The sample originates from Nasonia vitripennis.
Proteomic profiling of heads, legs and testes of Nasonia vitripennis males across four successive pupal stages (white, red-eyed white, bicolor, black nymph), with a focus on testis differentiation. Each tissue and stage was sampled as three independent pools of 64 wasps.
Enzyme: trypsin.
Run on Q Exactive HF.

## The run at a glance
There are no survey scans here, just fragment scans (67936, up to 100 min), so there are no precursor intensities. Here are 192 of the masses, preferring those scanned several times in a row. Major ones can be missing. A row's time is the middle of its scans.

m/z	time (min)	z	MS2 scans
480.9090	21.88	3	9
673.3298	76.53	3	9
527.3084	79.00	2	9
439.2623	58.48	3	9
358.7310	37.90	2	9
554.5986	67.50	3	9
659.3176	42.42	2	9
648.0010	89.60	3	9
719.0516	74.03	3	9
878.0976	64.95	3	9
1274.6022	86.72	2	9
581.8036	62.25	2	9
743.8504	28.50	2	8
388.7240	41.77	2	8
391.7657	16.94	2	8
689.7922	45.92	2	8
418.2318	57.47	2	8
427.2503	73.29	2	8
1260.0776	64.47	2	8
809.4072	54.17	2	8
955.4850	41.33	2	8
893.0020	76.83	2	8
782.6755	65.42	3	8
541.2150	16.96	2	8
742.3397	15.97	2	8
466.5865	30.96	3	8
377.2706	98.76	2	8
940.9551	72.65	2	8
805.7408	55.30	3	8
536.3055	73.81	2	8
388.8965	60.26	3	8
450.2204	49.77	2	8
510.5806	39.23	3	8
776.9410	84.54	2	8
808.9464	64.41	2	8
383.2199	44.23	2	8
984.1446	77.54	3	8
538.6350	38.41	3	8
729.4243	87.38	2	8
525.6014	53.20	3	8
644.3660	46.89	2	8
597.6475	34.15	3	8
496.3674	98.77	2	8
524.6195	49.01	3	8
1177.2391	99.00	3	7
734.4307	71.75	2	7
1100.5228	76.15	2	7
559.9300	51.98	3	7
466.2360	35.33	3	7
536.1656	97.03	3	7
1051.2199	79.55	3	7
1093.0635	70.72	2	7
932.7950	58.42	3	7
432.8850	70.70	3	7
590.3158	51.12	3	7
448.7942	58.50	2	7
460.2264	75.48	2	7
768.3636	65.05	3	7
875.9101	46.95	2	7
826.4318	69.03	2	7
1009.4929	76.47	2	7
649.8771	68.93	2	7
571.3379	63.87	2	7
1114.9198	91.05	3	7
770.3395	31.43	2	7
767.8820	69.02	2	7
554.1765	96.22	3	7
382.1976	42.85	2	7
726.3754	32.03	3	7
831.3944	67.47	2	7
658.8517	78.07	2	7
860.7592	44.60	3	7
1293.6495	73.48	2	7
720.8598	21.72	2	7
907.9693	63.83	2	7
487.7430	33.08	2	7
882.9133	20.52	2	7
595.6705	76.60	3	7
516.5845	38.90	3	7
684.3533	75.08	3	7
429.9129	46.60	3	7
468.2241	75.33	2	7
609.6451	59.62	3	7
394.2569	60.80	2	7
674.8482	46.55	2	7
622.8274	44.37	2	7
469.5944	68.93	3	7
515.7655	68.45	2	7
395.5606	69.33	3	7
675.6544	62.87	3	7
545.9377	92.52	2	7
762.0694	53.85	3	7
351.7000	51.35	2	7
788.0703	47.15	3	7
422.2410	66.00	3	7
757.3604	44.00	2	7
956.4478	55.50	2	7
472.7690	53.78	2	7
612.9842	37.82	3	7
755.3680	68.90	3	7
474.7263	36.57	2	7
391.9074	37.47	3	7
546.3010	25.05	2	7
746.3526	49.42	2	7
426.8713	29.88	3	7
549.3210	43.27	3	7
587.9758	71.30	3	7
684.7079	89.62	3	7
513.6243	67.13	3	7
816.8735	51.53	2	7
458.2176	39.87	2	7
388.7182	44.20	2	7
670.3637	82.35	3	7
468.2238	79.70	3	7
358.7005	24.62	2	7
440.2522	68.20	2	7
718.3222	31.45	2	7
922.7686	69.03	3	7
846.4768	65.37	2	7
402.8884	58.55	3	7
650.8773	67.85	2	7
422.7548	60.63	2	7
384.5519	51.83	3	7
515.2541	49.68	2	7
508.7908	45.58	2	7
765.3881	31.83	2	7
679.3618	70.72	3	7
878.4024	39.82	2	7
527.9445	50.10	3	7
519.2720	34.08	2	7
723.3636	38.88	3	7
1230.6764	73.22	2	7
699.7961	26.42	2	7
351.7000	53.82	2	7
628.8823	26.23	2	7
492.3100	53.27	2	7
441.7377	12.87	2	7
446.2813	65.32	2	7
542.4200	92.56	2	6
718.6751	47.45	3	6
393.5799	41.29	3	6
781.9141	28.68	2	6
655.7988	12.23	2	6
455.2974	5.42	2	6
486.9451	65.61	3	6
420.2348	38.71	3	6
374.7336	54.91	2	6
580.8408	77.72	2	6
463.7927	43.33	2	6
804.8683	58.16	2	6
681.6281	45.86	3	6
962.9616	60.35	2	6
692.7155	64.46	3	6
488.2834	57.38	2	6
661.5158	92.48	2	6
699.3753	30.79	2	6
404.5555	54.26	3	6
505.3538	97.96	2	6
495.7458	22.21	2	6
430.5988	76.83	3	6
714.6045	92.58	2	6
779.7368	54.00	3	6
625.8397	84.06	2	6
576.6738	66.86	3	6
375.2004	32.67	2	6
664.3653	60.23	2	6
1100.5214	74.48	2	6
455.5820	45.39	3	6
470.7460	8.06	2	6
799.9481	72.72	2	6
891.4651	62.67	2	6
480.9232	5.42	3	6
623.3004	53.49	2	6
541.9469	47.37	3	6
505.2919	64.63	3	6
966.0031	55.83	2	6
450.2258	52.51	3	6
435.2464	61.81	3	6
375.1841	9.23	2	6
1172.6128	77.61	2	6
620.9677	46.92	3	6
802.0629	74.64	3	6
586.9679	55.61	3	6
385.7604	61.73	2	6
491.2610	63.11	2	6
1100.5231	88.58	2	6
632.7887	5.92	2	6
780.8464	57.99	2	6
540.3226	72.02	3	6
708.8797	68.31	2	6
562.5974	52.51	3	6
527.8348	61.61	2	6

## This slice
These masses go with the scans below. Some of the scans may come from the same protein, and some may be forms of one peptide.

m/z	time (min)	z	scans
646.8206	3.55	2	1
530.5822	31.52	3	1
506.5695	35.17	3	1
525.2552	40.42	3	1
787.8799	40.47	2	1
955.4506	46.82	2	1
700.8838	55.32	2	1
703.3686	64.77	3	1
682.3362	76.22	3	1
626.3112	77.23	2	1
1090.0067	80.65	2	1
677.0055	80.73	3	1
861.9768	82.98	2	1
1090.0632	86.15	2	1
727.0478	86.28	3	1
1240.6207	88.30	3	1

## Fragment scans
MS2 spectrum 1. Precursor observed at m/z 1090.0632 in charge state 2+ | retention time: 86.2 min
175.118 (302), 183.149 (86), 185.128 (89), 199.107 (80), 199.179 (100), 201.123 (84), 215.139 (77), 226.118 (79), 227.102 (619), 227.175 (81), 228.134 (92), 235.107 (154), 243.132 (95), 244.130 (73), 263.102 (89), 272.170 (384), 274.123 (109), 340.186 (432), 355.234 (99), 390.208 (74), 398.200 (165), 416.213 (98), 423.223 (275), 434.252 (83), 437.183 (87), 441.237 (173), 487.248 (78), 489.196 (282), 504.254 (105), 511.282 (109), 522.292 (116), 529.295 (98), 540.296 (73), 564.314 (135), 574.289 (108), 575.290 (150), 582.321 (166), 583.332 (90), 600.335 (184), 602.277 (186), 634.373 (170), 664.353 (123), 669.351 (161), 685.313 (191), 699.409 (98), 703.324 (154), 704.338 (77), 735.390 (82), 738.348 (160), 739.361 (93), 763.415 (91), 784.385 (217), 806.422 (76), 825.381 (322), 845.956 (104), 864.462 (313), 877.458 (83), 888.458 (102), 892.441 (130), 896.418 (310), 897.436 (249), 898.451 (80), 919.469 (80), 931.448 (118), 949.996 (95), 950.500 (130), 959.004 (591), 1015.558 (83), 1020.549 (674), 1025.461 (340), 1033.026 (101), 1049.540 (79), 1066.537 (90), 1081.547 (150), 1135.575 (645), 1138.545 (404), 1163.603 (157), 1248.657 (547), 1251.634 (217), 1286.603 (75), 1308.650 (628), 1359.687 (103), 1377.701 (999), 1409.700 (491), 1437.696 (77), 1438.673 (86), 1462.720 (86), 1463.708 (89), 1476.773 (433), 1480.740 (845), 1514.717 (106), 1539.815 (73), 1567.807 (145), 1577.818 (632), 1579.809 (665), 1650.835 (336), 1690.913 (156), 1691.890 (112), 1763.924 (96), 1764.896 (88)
What it could be:
1. STGVALAVATGLLEASYANTGGR (prob. 0.99)
From: Protein transport protein SEC23 (100114786, A0A7M7GDQ9)
Fragment annotation: y1 = 175.118, int. GVA = 228.134, int. VALA = 355.234, y4 = 390.208, b5-H2O = 398.200, b5 = 416.213, y5 = 504.254, b6-H2O = 511.282, b6 = 529.295, y6 = 575.290, b7-H2O = 582.321, b7 = 600.335, b8 = 699.409, y7 = 738.348, y8 = 825.381, y9 = 896.418, y20-NH3(2+) = 959.004, y10 = 1025.461, p-NH3(2+) = 1081.547, y11 = 1138.545, y12 = 1251.634, y13 = 1308.650, y14 = 1409.700, y15-H2O = 1462.720, y15-NH3 = 1463.708, y15 = 1480.740, y16 = 1579.809, y17 = 1650.835, y18 = 1763.924

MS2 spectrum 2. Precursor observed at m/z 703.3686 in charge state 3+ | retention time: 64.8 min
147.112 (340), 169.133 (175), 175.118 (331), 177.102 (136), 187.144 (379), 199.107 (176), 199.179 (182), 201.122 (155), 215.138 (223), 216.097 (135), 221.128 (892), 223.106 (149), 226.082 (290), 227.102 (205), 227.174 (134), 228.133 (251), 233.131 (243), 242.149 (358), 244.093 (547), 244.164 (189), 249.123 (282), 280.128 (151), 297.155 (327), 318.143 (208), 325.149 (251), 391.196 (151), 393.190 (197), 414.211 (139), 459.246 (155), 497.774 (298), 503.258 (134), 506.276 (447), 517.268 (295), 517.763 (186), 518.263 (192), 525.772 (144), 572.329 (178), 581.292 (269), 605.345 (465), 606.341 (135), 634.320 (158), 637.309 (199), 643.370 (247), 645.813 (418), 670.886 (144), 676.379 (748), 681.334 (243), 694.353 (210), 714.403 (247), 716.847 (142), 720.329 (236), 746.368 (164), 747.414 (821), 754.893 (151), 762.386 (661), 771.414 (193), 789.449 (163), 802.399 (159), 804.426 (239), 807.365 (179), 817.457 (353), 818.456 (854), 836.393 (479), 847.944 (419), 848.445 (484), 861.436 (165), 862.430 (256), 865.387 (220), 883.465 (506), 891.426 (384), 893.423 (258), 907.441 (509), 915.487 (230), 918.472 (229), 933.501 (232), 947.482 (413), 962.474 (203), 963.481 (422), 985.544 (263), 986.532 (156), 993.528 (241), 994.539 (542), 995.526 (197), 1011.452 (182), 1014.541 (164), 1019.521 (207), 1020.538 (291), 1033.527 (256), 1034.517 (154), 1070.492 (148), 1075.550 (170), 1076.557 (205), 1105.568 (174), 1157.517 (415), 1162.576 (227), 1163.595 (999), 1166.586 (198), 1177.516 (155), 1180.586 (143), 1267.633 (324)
What it could be:
1. ALHHIAAGFDQEAAAVLMSR (prob. 0.90)
From: Protein transport protein SEC23 (100114786, A0A7M7GDQ9)
Fragment annotation: y1 = 175.118, int. AAV = 242.149, y3 = 393.190, b4 = 459.246, y4 = 506.276, b10(2+) = 517.268, b5 = 572.329, b11(2+) = 581.292, y5 = 605.345, b12-NH3(2+) = 637.309, b6 = 643.370, b12(2+) = 645.813, y6 = 676.379, b13(2+) = 681.334, b7 = 714.403, b14(2+) = 716.847, y7 = 747.414, b8 = 771.414, y8 = 818.456, y9 = 947.482, y18(2+) = 962.474, b10 = 1033.527, y10 = 1075.550, y10 M+1 = 1076.557

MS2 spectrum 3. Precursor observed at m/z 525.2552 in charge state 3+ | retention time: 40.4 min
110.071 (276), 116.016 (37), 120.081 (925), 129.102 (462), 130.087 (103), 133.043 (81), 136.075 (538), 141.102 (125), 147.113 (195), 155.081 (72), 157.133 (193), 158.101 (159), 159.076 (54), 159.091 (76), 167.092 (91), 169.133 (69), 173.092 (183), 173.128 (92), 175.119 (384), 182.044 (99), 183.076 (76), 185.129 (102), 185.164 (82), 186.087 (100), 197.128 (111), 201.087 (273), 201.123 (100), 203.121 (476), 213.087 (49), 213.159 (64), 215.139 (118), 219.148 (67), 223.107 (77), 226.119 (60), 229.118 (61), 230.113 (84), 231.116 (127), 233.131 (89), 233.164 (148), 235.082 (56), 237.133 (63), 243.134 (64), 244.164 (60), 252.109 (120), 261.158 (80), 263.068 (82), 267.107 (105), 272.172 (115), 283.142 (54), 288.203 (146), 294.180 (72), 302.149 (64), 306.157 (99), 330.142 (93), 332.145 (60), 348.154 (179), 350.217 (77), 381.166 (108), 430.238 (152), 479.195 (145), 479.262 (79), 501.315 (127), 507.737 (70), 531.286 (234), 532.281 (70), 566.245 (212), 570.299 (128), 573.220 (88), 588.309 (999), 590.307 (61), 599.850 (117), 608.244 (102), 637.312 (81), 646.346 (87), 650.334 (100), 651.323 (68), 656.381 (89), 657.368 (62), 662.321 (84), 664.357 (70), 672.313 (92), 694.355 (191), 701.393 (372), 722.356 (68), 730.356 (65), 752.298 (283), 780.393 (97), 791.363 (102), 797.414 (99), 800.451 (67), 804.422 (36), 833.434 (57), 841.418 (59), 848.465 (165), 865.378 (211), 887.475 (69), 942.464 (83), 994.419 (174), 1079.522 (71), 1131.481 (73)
What it could be:
1. MVLVHELGSEGC(+57.02)SR (prob. 0.99)
From: Protein transport protein SEC23 (100114786, A0A7M7GDQ9)
Fragment annotation: imm(H) = 110.071, imm(C(cam)) = 133.043, y1 = 175.119, a2 = 203.121, b2 = 231.116, y10(2+) = 566.245, y5 = 608.244, y12(2+) = 672.313, y7 = 752.298, y8 = 865.378, y9 = 994.419, y10 = 1131.481
Likely interfering peptide: EAFLGTSAPR/2 at m/z 524.77, with b2 = 201.087, y2 = 272.172, b3 = 348.154, y4 = 430.238, y5 = 531.286, y6 = 588.309, y7 = 701.393, y8 = 848.465

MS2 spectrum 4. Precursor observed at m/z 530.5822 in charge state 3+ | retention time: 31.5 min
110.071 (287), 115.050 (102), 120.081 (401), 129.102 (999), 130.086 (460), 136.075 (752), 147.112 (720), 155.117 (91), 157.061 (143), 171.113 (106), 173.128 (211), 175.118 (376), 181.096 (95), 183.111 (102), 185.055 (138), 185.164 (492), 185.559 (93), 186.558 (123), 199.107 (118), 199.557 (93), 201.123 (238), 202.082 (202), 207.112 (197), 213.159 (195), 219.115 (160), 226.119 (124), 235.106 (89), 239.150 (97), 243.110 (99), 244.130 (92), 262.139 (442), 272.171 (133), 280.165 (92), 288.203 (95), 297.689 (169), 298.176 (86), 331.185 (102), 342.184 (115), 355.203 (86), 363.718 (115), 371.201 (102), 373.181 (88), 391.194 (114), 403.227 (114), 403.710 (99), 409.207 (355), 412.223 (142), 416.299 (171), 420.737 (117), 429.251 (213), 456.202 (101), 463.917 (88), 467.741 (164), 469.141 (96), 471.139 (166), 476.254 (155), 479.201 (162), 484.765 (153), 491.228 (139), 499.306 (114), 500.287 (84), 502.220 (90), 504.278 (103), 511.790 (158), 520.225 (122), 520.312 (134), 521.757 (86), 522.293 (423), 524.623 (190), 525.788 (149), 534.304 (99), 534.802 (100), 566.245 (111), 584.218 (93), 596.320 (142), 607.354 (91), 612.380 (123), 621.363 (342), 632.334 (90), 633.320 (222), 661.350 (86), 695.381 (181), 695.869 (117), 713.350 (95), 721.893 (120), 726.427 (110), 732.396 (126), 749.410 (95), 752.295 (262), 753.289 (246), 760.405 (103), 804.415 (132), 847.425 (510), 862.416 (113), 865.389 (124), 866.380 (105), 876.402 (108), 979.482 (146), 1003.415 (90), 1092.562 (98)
Against scan 3, the neutral mass is about 15.98 Da heavier. Shared peaks include that scan's y1, y7, y8 and y10(2+).
What it could be:
1. M(+15.99)VLVHELGSEGC(+57.02)SR (prob. 0.90)
From: Protein transport protein SEC23 (100114786, A0A7M7GDQ9)
Fragment annotation: imm(H) = 110.071, y1 = 175.118, b2-CH4SO = 183.111, a2 = 219.115, b3-H2O = 342.184, y4 = 479.201, y10(2+) = 566.245, b5 = 596.320, y7 = 752.295, y8 = 865.389
Likely interfering peptide: VRDKLNNQVLFDK/3 at m/z 530.30, with y1 = 147.112, y2 = 262.139, b3 = 371.201, y3 = 409.207, y4 = 522.293, b5 = 612.380, y5 = 621.363, b6 = 726.427

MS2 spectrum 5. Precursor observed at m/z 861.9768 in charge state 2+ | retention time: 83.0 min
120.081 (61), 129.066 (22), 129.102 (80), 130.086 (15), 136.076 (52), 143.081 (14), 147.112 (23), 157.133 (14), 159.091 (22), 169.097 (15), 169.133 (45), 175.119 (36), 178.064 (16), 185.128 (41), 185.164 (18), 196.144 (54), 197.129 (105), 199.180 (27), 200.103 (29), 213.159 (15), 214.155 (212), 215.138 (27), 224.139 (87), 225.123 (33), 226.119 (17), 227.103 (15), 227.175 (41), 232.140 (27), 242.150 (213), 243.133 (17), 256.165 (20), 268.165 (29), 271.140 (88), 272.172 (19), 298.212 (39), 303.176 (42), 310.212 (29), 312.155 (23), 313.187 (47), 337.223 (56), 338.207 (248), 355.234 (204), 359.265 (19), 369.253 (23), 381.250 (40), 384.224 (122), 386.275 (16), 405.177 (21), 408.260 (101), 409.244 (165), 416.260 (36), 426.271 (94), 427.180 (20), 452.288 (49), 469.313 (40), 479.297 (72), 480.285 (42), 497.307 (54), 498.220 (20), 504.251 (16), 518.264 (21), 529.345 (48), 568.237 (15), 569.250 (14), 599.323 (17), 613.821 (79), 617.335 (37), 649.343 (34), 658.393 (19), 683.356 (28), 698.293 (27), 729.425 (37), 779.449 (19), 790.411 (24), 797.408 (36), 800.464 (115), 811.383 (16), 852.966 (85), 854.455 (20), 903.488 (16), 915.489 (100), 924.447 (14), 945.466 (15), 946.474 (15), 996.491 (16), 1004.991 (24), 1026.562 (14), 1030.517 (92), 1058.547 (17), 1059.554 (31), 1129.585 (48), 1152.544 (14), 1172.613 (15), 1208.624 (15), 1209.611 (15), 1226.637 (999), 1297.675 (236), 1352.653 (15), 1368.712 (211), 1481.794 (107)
What it could be:
1. QLLAAPVDDAAEILAGR (prob. 0.99)
From: Protein transport protein SEC23 (100114786, A0A7M7GDQ9)
Fragment annotation: int. AG = 129.066, int. AA = 143.081, int. LA-CO = 157.133, int. AP = 169.097, int. PV-CO = 169.133, y1 = 175.119, int. LA = 185.128, int. PV = 197.129, int. LL-CO = 199.180, a2 = 214.155, int. EI-CO = 215.138, b2-H2O = 224.139, b2-NH3 = 225.123, int. LL = 227.175, y2 = 232.140, b2 = 242.150, int. EI = 243.133, int. LAA = 256.165, int. APV = 268.165, int. LLA = 298.212, y3 = 303.176, int. PVD = 312.155, b3-H2O = 337.223, b3-NH3 = 338.207, b3 = 355.234, b4-H2O = 408.260, b4-NH3 = 409.244, y4 = 416.260, b4 = 426.271, int. PVDD = 427.180, a5 = 469.313, b5-H2O = 479.297, b5-NH3 = 480.285, b5 = 497.307, int. PVDDA = 498.220, y5 = 529.345, y12(2+) = 613.821, y13(2+) = 649.343, y6 = 658.393, y7 = 729.425, y8 = 800.464, p-H2O(2+) = 852.966, y9 = 915.489, y10 = 1030.517, y11 = 1129.585, y12-H2O = 1208.624, y12-NH3 = 1209.611, y12 = 1226.637, y13 = 1297.675, y14 = 1368.712, y15 = 1481.794

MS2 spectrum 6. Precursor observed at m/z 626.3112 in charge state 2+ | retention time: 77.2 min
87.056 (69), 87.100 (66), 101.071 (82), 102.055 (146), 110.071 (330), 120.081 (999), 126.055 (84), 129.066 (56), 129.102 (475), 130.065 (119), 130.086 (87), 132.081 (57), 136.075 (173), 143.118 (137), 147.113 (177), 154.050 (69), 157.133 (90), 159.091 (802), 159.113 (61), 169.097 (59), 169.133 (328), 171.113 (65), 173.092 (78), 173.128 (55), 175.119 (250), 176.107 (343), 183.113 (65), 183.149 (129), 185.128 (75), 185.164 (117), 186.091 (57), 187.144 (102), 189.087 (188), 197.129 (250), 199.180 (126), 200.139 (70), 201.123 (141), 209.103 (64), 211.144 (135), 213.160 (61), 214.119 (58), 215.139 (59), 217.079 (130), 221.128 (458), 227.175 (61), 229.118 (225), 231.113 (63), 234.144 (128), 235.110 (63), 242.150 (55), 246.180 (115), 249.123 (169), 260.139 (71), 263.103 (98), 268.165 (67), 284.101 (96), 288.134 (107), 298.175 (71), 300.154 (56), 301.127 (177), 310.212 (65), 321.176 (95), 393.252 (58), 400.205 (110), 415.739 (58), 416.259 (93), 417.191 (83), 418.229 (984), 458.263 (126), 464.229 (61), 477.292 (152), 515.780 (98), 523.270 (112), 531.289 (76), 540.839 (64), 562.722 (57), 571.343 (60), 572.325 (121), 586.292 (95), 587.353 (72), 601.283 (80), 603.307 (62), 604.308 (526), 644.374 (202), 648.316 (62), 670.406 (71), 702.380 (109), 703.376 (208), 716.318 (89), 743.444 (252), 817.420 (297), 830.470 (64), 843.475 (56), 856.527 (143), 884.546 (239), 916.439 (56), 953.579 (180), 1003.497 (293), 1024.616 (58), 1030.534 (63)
What it could be:
1. FTWNVWPSSK (prob. 0.99)
From: Protein transport protein SEC23 (100114786, A0A7M7GDQ9)
Fragment annotation: imm(N) = 87.056, imm(F) = 120.081, y1-H2O = 129.102, y1-NH3 = 130.086, y1 = 147.113, imm(W) = 159.091, a2 = 221.128, b2-H2O = 231.113, y2 = 234.144, b2 = 249.123, y3 = 321.176, y7-H2O(2+) = 400.205, b3-H2O = 417.191, y4 = 418.229, y5-H2O = 586.292, y5 = 604.308, b5 = 648.316, y6 = 703.376, y7 = 817.420, y8 = 1003.497
Likely interfering peptide: IDAPLVLDQLR/2 at m/z 626.87, with y1 = 175.119, b2 = 229.118, b3 = 300.154, y3 = 416.259, y4 = 531.289, y5 = 644.374, y6 = 743.444, y7 = 856.527, y8 = 953.579, y9 = 1024.616

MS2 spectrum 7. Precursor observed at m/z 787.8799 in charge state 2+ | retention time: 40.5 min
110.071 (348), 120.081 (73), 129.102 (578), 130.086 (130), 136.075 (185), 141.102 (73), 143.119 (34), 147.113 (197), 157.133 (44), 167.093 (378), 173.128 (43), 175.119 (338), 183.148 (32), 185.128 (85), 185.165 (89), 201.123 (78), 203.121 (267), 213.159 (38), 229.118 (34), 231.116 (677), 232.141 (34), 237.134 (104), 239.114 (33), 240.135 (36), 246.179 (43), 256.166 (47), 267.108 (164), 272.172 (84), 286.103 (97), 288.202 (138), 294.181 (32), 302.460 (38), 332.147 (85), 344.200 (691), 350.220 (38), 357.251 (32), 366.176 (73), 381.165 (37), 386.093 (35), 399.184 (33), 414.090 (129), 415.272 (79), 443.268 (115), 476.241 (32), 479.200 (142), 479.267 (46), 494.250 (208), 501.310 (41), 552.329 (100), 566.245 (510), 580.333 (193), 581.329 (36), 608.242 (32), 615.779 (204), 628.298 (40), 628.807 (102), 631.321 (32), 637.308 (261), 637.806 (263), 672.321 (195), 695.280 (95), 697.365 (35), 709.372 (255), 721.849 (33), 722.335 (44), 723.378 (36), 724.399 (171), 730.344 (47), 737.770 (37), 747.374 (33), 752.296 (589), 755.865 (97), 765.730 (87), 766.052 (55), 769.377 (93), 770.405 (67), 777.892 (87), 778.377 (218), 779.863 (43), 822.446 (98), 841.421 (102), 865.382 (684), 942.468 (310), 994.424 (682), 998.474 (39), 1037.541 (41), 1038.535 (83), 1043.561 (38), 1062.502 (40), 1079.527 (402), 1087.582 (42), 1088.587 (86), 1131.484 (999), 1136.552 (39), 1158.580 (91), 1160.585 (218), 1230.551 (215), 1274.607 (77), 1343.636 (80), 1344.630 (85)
What it could be:
1. MVLVHELGSEGC(+57.02)SR as its M+1 isotope (prob. 0.99)
From: Protein transport protein SEC23 (100114786, A0A7M7GDQ9)
Fragment annotation: imm(H) = 110.071, y1 = 175.119, int. VL-CO = 185.165, a2 = 203.121, int. VL = 213.159, b2 = 231.116, int. VH = 237.134, int. HE-CO = 239.114, int. HE = 267.108, b3 = 344.200, int. LVH = 350.220, int. VHE = 366.176, a4 = 415.272, b4 = 443.268, y4 = 479.200, y10(2+) = 566.245, y5 = 608.242, y11(2+) = 615.779, y12(2+) = 672.321, y6 = 695.280, b6 = 709.372, y13(2+) = 721.849, y7 = 752.296, p-H2O(2+) = 778.377, b7 = 822.446, y8 = 865.382, y9 = 994.424, y10 = 1131.484, y11 = 1230.551, y12 = 1343.636, y12 M+1 = 1344.630

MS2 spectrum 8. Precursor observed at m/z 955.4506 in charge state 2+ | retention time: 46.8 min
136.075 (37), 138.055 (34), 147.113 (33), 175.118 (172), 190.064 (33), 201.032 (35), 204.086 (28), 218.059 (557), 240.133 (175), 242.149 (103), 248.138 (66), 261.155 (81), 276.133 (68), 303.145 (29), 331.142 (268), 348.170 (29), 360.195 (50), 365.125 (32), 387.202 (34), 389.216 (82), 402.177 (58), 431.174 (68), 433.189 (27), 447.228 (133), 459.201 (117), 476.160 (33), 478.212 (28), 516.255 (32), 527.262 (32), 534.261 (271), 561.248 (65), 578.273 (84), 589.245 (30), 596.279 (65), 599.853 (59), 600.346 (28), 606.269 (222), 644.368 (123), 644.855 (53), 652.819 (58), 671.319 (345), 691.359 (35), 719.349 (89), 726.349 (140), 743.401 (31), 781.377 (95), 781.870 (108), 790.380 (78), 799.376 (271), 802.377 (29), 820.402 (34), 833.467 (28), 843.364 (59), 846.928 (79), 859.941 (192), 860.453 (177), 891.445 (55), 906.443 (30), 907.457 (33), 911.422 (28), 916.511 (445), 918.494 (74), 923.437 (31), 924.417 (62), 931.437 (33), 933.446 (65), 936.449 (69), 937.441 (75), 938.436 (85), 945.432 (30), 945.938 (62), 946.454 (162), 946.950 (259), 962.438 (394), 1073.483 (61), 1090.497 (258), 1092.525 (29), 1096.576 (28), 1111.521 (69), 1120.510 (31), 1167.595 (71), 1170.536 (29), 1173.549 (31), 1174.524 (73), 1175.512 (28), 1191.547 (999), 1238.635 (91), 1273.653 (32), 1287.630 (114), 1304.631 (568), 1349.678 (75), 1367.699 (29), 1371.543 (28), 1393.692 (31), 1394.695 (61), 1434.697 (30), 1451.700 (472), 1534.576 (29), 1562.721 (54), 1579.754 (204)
What it could be:
1. GC(+57.02)IQFITQYQHSSGQR (prob. 0.99)
From: Protein transport protein SEC23 (100114786, A0A7M7GDQ9)
Fragment annotation: imm(Y) = 136.075, y1 = 175.118, a2 = 190.064, b2 = 218.059, int. IQ = 242.149, int. QF-CO = 248.138, int. QF = 276.133, a3 = 303.145, b3 = 331.142, y3 = 360.195, int. IQF = 389.216, int. C(+57.02)IQ = 402.177, y4 = 447.228, b4 = 459.201, y5-H2O = 516.255, y5 = 534.261, a5 = 578.273, b5-NH3 = 589.245, y10(2+) = 596.279, b5 = 606.269, y11(2+) = 652.819, y6 = 671.319, a6 = 691.359, b6 = 719.349, y12(2+) = 726.349, y13-NH3(2+) = 781.870, y13(2+) = 790.380, y7 = 799.376, b7 = 820.402, y14(2+) = 846.928, b8-NH3 = 931.437, y8 = 962.438, y9 = 1090.497, b9 = 1111.521, y10-NH3 = 1174.524, y10 = 1191.547, y11 = 1304.631, y12 = 1451.700, y13-NH3 = 1562.721, y13 = 1579.754

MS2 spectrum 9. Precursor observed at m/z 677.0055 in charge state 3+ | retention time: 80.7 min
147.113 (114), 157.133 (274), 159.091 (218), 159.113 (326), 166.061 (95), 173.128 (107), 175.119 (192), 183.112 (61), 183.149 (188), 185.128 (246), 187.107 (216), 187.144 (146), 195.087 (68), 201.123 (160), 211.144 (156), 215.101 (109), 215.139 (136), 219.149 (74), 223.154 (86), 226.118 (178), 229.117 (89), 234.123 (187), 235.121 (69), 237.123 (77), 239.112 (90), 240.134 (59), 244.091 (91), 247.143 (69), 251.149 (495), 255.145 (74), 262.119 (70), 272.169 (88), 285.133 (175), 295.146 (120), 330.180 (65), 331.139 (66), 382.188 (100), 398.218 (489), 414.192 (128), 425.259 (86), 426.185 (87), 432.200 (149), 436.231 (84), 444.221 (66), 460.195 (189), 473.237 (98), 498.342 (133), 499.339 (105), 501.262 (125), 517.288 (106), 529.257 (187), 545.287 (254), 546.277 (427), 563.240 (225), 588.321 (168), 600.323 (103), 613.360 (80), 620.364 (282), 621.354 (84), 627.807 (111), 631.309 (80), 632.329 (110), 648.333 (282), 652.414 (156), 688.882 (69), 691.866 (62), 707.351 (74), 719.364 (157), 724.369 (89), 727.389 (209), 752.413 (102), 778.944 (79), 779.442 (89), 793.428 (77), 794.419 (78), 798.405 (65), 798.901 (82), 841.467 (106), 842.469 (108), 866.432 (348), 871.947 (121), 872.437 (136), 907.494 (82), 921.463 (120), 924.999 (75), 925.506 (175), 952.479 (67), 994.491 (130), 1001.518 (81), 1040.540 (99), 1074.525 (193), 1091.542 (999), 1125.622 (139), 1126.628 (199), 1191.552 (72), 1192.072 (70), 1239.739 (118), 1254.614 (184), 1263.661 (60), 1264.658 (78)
What it could be:
1. LAENFSLYPQFMYHLR (prob. 0.99)
From: Protein transport protein SEC23 (100114786, A0A7M7GDQ9)
Fragment annotation: a2 = 157.133, y1 = 175.119, b2 = 185.128, y3 = 425.259, y8(2+) = 546.277, y4 = 588.321, y9(2+) = 627.807, y5 = 719.364, y6 = 866.432, y7 = 994.491, y8-NH3 = 1074.525, y8 = 1091.542, y9 = 1254.614

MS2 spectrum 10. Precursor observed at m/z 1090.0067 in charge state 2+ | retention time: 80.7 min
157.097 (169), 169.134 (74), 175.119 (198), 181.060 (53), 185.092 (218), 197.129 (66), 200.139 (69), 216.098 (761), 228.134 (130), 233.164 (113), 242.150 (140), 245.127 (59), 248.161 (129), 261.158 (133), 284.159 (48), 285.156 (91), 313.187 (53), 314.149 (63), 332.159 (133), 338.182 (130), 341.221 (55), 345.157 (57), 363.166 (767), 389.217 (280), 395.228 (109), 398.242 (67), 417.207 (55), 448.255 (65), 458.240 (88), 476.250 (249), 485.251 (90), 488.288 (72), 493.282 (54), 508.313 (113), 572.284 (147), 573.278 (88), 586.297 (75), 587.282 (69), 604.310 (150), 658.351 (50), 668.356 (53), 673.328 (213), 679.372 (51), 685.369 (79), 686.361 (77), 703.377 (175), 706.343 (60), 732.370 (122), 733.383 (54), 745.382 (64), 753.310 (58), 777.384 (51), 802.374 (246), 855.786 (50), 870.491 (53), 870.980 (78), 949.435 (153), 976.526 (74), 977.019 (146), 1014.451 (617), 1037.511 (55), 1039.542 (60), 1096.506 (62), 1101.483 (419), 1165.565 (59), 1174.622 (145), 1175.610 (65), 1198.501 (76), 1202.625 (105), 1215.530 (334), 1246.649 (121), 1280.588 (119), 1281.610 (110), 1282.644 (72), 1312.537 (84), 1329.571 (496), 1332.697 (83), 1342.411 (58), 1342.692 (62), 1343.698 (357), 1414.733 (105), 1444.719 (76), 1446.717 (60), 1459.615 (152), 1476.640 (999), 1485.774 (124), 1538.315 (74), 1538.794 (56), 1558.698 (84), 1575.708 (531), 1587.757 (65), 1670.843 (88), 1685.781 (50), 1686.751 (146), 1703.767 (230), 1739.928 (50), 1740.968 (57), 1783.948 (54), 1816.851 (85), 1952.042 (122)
What it could be:
1. SQFLQVFNNSPDETSFYR (prob. 0.99)
From: Protein transport protein SEC23 (100114786, A0A7M7GDQ9)
Fragment annotation: int. SP-CO = 157.097, y1 = 175.119, int. SP = 185.092, int. QV-CO = 200.139, b2 = 216.098, int. QV = 228.134, int. FL-CO = 233.164, int. LQ = 242.150, int. FL = 261.158, y2 = 338.182, int. LQV = 341.221, b3-H2O = 345.157, b3 = 363.166, int. QFL = 389.217, a4 = 448.255, b4-H2O = 458.240, b4 = 476.250, y3 = 485.251, int. FLQV = 488.288, y4 = 572.284, b5-H2O = 586.297, b5-NH3 = 587.282, b5 = 604.310, y5 = 673.328, b6-H2O = 685.369, b6 = 703.377, y6 = 802.374, y8 = 1014.451, y9 = 1101.483, b10 = 1165.565, y10-NH3 = 1198.501, y10 = 1215.530, y11-NH3 = 1312.537, y11 = 1329.571, y12-NH3 = 1459.615, y12 = 1476.640, y13 = 1575.708, y14-NH3 = 1686.751, y14 = 1703.767, y15 = 1816.851

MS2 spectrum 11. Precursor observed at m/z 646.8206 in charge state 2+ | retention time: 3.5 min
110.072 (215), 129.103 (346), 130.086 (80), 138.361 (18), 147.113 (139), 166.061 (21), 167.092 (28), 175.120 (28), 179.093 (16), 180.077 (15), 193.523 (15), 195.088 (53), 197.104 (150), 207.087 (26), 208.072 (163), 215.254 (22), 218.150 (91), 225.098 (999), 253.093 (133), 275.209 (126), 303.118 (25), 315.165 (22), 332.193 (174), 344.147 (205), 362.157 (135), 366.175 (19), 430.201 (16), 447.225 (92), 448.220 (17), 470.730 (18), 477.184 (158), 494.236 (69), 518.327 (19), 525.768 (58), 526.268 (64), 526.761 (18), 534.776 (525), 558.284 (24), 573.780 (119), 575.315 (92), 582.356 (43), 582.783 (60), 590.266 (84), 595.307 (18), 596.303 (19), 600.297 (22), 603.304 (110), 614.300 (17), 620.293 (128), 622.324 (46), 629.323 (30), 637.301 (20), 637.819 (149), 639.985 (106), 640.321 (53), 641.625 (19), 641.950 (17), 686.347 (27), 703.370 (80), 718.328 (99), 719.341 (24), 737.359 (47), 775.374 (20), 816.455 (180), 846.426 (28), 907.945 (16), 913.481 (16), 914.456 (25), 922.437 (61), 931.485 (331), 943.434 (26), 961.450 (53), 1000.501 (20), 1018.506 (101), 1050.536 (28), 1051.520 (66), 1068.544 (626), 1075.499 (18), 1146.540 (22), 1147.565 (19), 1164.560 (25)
What it could be:
1. SHHDIQKDNAK (prob. 0.99)
From: Protein transport protein SEC23 (100114786, A0A7M7GDQ9)
Fragment annotation: imm(H) = 110.072, y1-H2O = 129.103, y1-NH3 = 130.086, y1 = 147.113, a2 = 197.104, b2-H2O = 207.087, y2 = 218.150, b2 = 225.098, int. HD = 253.093, y3-NH3 = 315.165, y3 = 332.193, b3-H2O = 344.147, b3 = 362.157, int. HDI = 366.175, y4 = 447.225, b4 = 477.184, int. HDIQ = 494.236, y9-H2O(2+) = 525.768, y9-NH3(2+) = 526.268, y9(2+) = 534.776, y5-NH3 = 558.284, y5 = 575.315, b5 = 590.266, y10(2+) = 603.304, p-H2O(2+) = 637.819, y6-NH3 = 686.347, y6 = 703.370, b6 = 718.328, y7 = 816.455, b7 = 846.426, y8-H2O = 913.481, y8-NH3 = 914.456, y8 = 931.485, b8-H2O = 943.434, b8 = 961.450, y9-H2O = 1050.536, y9-NH3 = 1051.520, y9 = 1068.544, b9 = 1075.499, b10 = 1146.540

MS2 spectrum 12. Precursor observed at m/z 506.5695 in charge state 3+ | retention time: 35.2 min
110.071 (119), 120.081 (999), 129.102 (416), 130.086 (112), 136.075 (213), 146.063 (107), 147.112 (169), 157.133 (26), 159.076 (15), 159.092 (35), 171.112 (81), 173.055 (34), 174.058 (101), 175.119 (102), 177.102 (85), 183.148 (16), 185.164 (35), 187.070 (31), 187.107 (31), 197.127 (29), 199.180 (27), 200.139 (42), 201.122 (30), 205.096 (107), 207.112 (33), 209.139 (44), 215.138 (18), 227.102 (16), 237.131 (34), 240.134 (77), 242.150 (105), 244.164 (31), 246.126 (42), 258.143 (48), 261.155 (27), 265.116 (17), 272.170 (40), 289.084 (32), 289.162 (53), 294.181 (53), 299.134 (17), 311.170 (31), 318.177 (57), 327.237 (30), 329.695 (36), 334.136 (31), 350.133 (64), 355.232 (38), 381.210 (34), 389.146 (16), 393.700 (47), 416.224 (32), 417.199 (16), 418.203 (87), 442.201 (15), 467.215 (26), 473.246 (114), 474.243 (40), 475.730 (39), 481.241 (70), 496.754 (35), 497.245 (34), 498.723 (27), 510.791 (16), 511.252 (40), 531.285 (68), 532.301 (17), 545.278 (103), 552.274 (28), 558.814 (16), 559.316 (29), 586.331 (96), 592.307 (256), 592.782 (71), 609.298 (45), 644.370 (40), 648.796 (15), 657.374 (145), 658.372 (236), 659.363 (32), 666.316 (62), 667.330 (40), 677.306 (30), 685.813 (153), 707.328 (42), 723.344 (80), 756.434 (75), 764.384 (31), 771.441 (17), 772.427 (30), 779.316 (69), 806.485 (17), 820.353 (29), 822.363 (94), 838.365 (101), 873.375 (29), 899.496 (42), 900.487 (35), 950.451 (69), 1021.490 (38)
What it could be:
1. FGEYAKDDPNSFK (prob. 0.99)
From: Protein transport protein SEC23 (100114786, A0A7M7GDQ9)
Fragment annotation: imm(F) = 120.081, y1-H2O = 129.102, y1-NH3 = 130.086, imm(Y) = 136.075, y1 = 147.112, a2 = 177.102, b2 = 205.096, y2 = 294.181, int. PNS = 299.134, b3 = 334.136, int. GEY = 350.133, y3 = 381.210, y8-NH3(2+) = 467.215, y8(2+) = 475.730, y9(2+) = 511.252, y5 = 592.307, y10(2+) = 592.782, y11-NH3(2+) = 648.796, y12-NH3(2+) = 677.306, y12(2+) = 685.813, y6 = 707.328, y7 = 822.363, y8 = 950.451, y9 = 1021.490
Likely interfering peptide: GTVVAIGPGSR/2 at m/z 507.29, with b2 = 159.076, y1 = 175.119, b3 = 258.143, y4 = 416.224, y5 = 473.246, y6 = 586.331, y8 = 756.434

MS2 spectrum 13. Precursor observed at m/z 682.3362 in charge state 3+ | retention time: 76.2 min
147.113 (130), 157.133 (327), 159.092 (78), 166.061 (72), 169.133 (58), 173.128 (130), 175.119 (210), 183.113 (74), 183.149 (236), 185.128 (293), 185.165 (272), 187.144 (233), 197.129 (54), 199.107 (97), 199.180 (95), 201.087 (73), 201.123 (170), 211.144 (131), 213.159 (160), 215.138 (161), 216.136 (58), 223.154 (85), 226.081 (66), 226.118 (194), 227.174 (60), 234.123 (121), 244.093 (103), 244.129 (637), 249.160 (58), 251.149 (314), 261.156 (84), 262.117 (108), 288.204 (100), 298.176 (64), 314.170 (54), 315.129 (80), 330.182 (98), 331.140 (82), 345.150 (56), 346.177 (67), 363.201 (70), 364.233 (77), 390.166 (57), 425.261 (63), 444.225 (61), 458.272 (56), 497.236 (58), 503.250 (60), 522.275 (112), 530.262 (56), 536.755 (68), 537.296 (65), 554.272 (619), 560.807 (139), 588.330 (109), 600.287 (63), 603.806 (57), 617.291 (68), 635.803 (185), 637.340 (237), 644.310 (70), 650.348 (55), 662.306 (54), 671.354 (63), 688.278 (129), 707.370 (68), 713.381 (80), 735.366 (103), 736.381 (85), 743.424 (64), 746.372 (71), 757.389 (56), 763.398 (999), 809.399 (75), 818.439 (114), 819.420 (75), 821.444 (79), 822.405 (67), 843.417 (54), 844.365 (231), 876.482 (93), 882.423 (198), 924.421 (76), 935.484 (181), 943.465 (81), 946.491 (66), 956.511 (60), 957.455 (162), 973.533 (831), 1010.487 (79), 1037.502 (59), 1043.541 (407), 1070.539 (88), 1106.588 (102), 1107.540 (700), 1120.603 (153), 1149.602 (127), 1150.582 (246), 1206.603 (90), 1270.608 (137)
Compared with scan 9, the neutral mass is about 15.99 Da heavier. Shared peaks include scan 9's b2, y1, y3 and y4. Shifted by that mass, divided by the ion's charge: that scan's y5 to 735.366, y6 to 882.423, y7 to 1010.487, y8 to 1107.540, y8(2+) to 554.272.
What it could be:
1. LAENFSLYPQFM(+15.99)YHLR (prob. 0.99)
From: Protein transport protein SEC23 (100114786, A0A7M7GDQ9)
Fragment annotation: a2 = 157.133, y1 = 175.119, b2 = 185.128, y2 = 288.204, b3 = 314.170, int. AEN = 315.129, y3 = 425.261, y7-NH3(2+) = 497.236, y8-CH4SO(2+) = 522.275, y8(2+) = 554.272, y4 = 588.330, y9-CH4SO(2+) = 603.806, y9(2+) = 635.803, b6-H2O = 644.310, b6 = 662.306, y5 = 735.366, b7-H2O = 757.389, y12(2+) = 809.399, y6 = 882.423, y7-CH4SO = 946.491, y15-H2O(2+) = 957.455, y7 = 1010.487, y8-CH4SO = 1043.541, y8 = 1107.540, y9-CH4SO = 1206.603, y9 = 1270.608

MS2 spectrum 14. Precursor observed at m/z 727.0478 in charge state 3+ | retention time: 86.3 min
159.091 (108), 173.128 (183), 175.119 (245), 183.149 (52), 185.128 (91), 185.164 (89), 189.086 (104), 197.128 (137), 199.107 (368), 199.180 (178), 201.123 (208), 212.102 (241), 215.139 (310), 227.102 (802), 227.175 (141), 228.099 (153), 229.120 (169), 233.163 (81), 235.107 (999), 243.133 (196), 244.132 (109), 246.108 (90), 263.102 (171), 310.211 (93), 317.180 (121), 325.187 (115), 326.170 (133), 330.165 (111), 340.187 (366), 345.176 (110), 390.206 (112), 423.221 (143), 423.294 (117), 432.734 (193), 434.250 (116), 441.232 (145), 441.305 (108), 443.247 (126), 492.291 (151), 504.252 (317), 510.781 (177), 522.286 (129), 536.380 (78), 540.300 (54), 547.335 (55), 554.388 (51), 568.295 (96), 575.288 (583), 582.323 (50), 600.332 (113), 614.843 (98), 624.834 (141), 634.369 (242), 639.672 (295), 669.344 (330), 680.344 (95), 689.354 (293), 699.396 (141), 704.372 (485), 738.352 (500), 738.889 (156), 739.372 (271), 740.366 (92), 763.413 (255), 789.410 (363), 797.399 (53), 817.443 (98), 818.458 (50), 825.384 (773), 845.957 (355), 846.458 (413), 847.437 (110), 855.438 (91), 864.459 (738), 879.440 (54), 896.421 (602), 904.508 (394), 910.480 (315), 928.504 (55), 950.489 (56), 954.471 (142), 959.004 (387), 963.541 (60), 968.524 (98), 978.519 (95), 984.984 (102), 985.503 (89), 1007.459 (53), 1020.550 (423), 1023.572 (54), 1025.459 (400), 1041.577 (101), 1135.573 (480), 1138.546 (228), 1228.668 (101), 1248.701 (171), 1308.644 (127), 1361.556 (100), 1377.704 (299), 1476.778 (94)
The same neutral mass as scan 1, at another charge and at about the same time. The peaks in common include scan 1's y5, y6, y7, y8, y9, y10, y11 and y13.
What it could be:
1. STGVALAVATGLLEASYANTGGR (prob. 0.99)
From: Protein transport protein SEC23 (100114786, A0A7M7GDQ9)
Fragment annotation: y1 = 175.119, b2 = 189.086, b3-H2O = 228.099, b3 = 246.108, a4 = 317.180, b4 = 345.176, y4 = 390.206, y5 = 504.252, y6 = 575.288, b7-H2O = 582.323, b7 = 600.332, b8 = 699.396, y7 = 738.352, y8 = 825.384, y9 = 896.421, b11 = 928.504, y20-NH3(2+) = 959.004, y10-H2O = 1007.459, b12-H2O = 1023.572, y10 = 1025.459, b12 = 1041.577, y11 = 1138.546, y13 = 1308.644

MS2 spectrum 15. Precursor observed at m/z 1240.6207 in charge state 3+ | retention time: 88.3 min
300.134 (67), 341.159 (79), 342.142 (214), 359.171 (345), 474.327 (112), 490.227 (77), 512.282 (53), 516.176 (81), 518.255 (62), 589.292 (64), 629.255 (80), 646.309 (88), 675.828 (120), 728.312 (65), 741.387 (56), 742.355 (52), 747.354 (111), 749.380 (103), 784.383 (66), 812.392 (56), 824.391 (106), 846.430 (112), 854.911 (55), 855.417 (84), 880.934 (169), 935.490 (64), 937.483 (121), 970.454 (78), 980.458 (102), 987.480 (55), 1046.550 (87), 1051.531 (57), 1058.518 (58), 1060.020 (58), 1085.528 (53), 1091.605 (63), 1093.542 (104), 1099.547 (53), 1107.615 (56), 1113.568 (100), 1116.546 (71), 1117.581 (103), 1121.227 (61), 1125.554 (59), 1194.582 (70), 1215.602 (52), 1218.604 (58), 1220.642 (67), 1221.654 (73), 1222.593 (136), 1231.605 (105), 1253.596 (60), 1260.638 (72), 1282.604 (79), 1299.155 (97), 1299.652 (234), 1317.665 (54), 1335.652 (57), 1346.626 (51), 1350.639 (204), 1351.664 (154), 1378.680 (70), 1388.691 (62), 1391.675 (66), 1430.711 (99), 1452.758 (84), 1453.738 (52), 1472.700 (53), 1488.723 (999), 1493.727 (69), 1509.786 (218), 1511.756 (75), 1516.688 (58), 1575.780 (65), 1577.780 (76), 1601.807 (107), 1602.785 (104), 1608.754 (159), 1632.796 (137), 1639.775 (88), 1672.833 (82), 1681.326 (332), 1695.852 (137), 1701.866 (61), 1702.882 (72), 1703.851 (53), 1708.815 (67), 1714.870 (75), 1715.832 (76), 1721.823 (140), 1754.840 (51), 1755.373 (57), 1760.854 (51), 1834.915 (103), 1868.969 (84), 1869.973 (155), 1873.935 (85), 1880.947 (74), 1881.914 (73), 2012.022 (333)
What it could be:
1. NPFPPQYAAISEQHQPAELIPMFSTIEYTIMR (prob. 0.90)
From: Protein transport protein SEC23 (100114786, A0A7M7GDQ9)
Fragment annotation: b3-H2O = 341.159, b3-NH3 = 342.142, b3 = 359.171, y6 = 812.392, b15(2+) = 854.911, b15(2+) M+1 = 855.417, b19(2+) = 1060.020, b10 = 1099.547, y9 = 1113.568, b20(2+) = 1116.546, y29(3+) = 1121.227, y20-NH3(2+) = 1194.582, y10 = 1260.638, y11 = 1391.675, y12 = 1488.723, y26-NH3(2+) = 1511.756, y27-NH3(2+) = 1575.780, y13 = 1601.807, y28(2+) = 1632.796, y29-NH3(2+) = 1672.833, y29(2+) = 1681.326, b15 = 1708.815, y14 = 1714.870, y30(2+) = 1754.840, y17 = 2012.022

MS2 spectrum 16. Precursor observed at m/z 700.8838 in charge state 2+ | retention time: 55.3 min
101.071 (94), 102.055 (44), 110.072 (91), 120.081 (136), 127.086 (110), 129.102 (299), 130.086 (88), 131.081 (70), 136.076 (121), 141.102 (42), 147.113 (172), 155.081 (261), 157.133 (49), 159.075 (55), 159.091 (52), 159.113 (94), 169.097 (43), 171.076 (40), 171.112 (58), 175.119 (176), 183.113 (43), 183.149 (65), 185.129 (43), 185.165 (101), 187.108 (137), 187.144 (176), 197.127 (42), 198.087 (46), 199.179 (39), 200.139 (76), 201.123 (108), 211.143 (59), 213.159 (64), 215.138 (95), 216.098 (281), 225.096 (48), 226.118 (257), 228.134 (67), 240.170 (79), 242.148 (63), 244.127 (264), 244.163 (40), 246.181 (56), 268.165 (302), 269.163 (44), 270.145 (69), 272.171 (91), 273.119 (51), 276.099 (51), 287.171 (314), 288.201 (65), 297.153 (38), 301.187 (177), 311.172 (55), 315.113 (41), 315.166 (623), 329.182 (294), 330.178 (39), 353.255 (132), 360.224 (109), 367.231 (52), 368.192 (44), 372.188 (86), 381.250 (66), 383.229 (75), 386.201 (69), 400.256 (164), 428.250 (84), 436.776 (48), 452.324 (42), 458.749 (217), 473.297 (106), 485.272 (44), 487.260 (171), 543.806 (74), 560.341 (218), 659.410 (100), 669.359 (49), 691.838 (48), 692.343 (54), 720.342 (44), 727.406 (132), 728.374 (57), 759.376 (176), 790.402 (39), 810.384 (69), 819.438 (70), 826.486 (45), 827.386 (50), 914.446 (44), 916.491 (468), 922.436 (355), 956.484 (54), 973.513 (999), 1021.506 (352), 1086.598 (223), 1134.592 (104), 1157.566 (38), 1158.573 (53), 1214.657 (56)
What it could be:
1. VSGAIGPC(+57.02)VSLNVK (prob. 0.99)
From: Protein transport protein SEC23 (100114786, A0A7M7GDQ9)
Fragment annotation: y1-H2O = 129.102, y1-NH3 = 130.086, y1 = 147.113, a2 = 159.113, b2-H2O = 169.097, b2 = 187.108, int. SGA-H2O = 198.087, int. SGA = 216.098, b3-H2O = 226.118, int. GAI = 242.148, b3 = 244.127, y2 = 246.181, a4 = 287.171, b4-H2O = 297.153, int. GPC(+57.02) = 315.113, b4 = 315.166, int. SGAI = 329.182, y3 = 360.224, a5 = 400.256, b5 = 428.250, y8(2+) = 458.749, b6 = 485.272, y9(2+) = 487.260, y10(2+) = 543.806, y5 = 560.341, y6 = 659.410, y7 = 819.438, y8 = 916.491, y9-NH3 = 956.484, y9 = 973.513, y10 = 1086.598, y12 = 1214.657
Likely interfering peptide: GPLIVYGNDQGIR/2 at m/z 701.38, with b2 = 155.081, y1 = 175.119, b3 = 268.165, y2 = 288.201, b4 = 381.250, y7 = 759.376, y8 = 922.436, y9 = 1021.506, y10 = 1134.592

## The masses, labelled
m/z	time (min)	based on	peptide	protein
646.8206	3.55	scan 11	SHHDIQKDNAK	Protein transport protein SEC23 (A0A7M7GDQ9)
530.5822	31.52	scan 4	M(+15.99)VLVHELGSEGC(+57.02)SR	Protein transport protein SEC23 (A0A7M7GDQ9)
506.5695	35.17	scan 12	FGEYAKDDPNSFK	Protein transport protein SEC23 (A0A7M7GDQ9)
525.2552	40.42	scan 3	MVLVHELGSEGC(+57.02)SR	Protein transport protein SEC23 (A0A7M7GDQ9)
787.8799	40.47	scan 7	MVLVHELGSEGC(+57.02)SR as its M+1 isotope	Protein transport protein SEC23 (A0A7M7GDQ9)
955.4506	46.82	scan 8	GC(+57.02)IQFITQYQHSSGQR	Protein transport protein SEC23 (A0A7M7GDQ9)
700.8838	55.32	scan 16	VSGAIGPC(+57.02)VSLNVK	Protein transport protein SEC23 (A0A7M7GDQ9)
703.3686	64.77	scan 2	ALHHIAAGFDQEAAAVLMSR	Protein transport protein SEC23 (A0A7M7GDQ9)
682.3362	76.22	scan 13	LAENFSLYPQFM(+15.99)YHLR	Protein transport protein SEC23 (A0A7M7GDQ9)
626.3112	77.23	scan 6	FTWNVWPSSK	Protein transport protein SEC23 (A0A7M7GDQ9)
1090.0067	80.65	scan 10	SQFLQVFNNSPDETSFYR	Protein transport protein SEC23 (A0A7M7GDQ9)
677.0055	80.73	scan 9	LAENFSLYPQFMYHLR	Protein transport protein SEC23 (A0A7M7GDQ9)
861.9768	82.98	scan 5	QLLAAPVDDAAEILAGR	Protein transport protein SEC23 (A0A7M7GDQ9)
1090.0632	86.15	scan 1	STGVALAVATGLLEASYANTGGR	Protein transport protein SEC23 (A0A7M7GDQ9)
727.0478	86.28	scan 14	STGVALAVATGLLEASYANTGGR	Protein transport protein SEC23 (A0A7M7GDQ9)
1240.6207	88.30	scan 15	NPFPPQYAAISEQHQPAELIPMFSTIEYTIMR	Protein transport protein SEC23 (A0A7M7GDQ9)

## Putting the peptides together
- Scans 1, 2, 3, 4, 5, 6, 7, 8, 9, 10, 11, 12, 13, 14, 15 and 16: 12 peptides of Protein transport protein SEC23 (100114786, A0A7M7GDQ9). These scans cover residues 19-28, 92-123, 172-185, 265-287, 314-324, 418-431, 479-494, 510-529, 558-586, 588-605 and 684-700 of its 773 residues.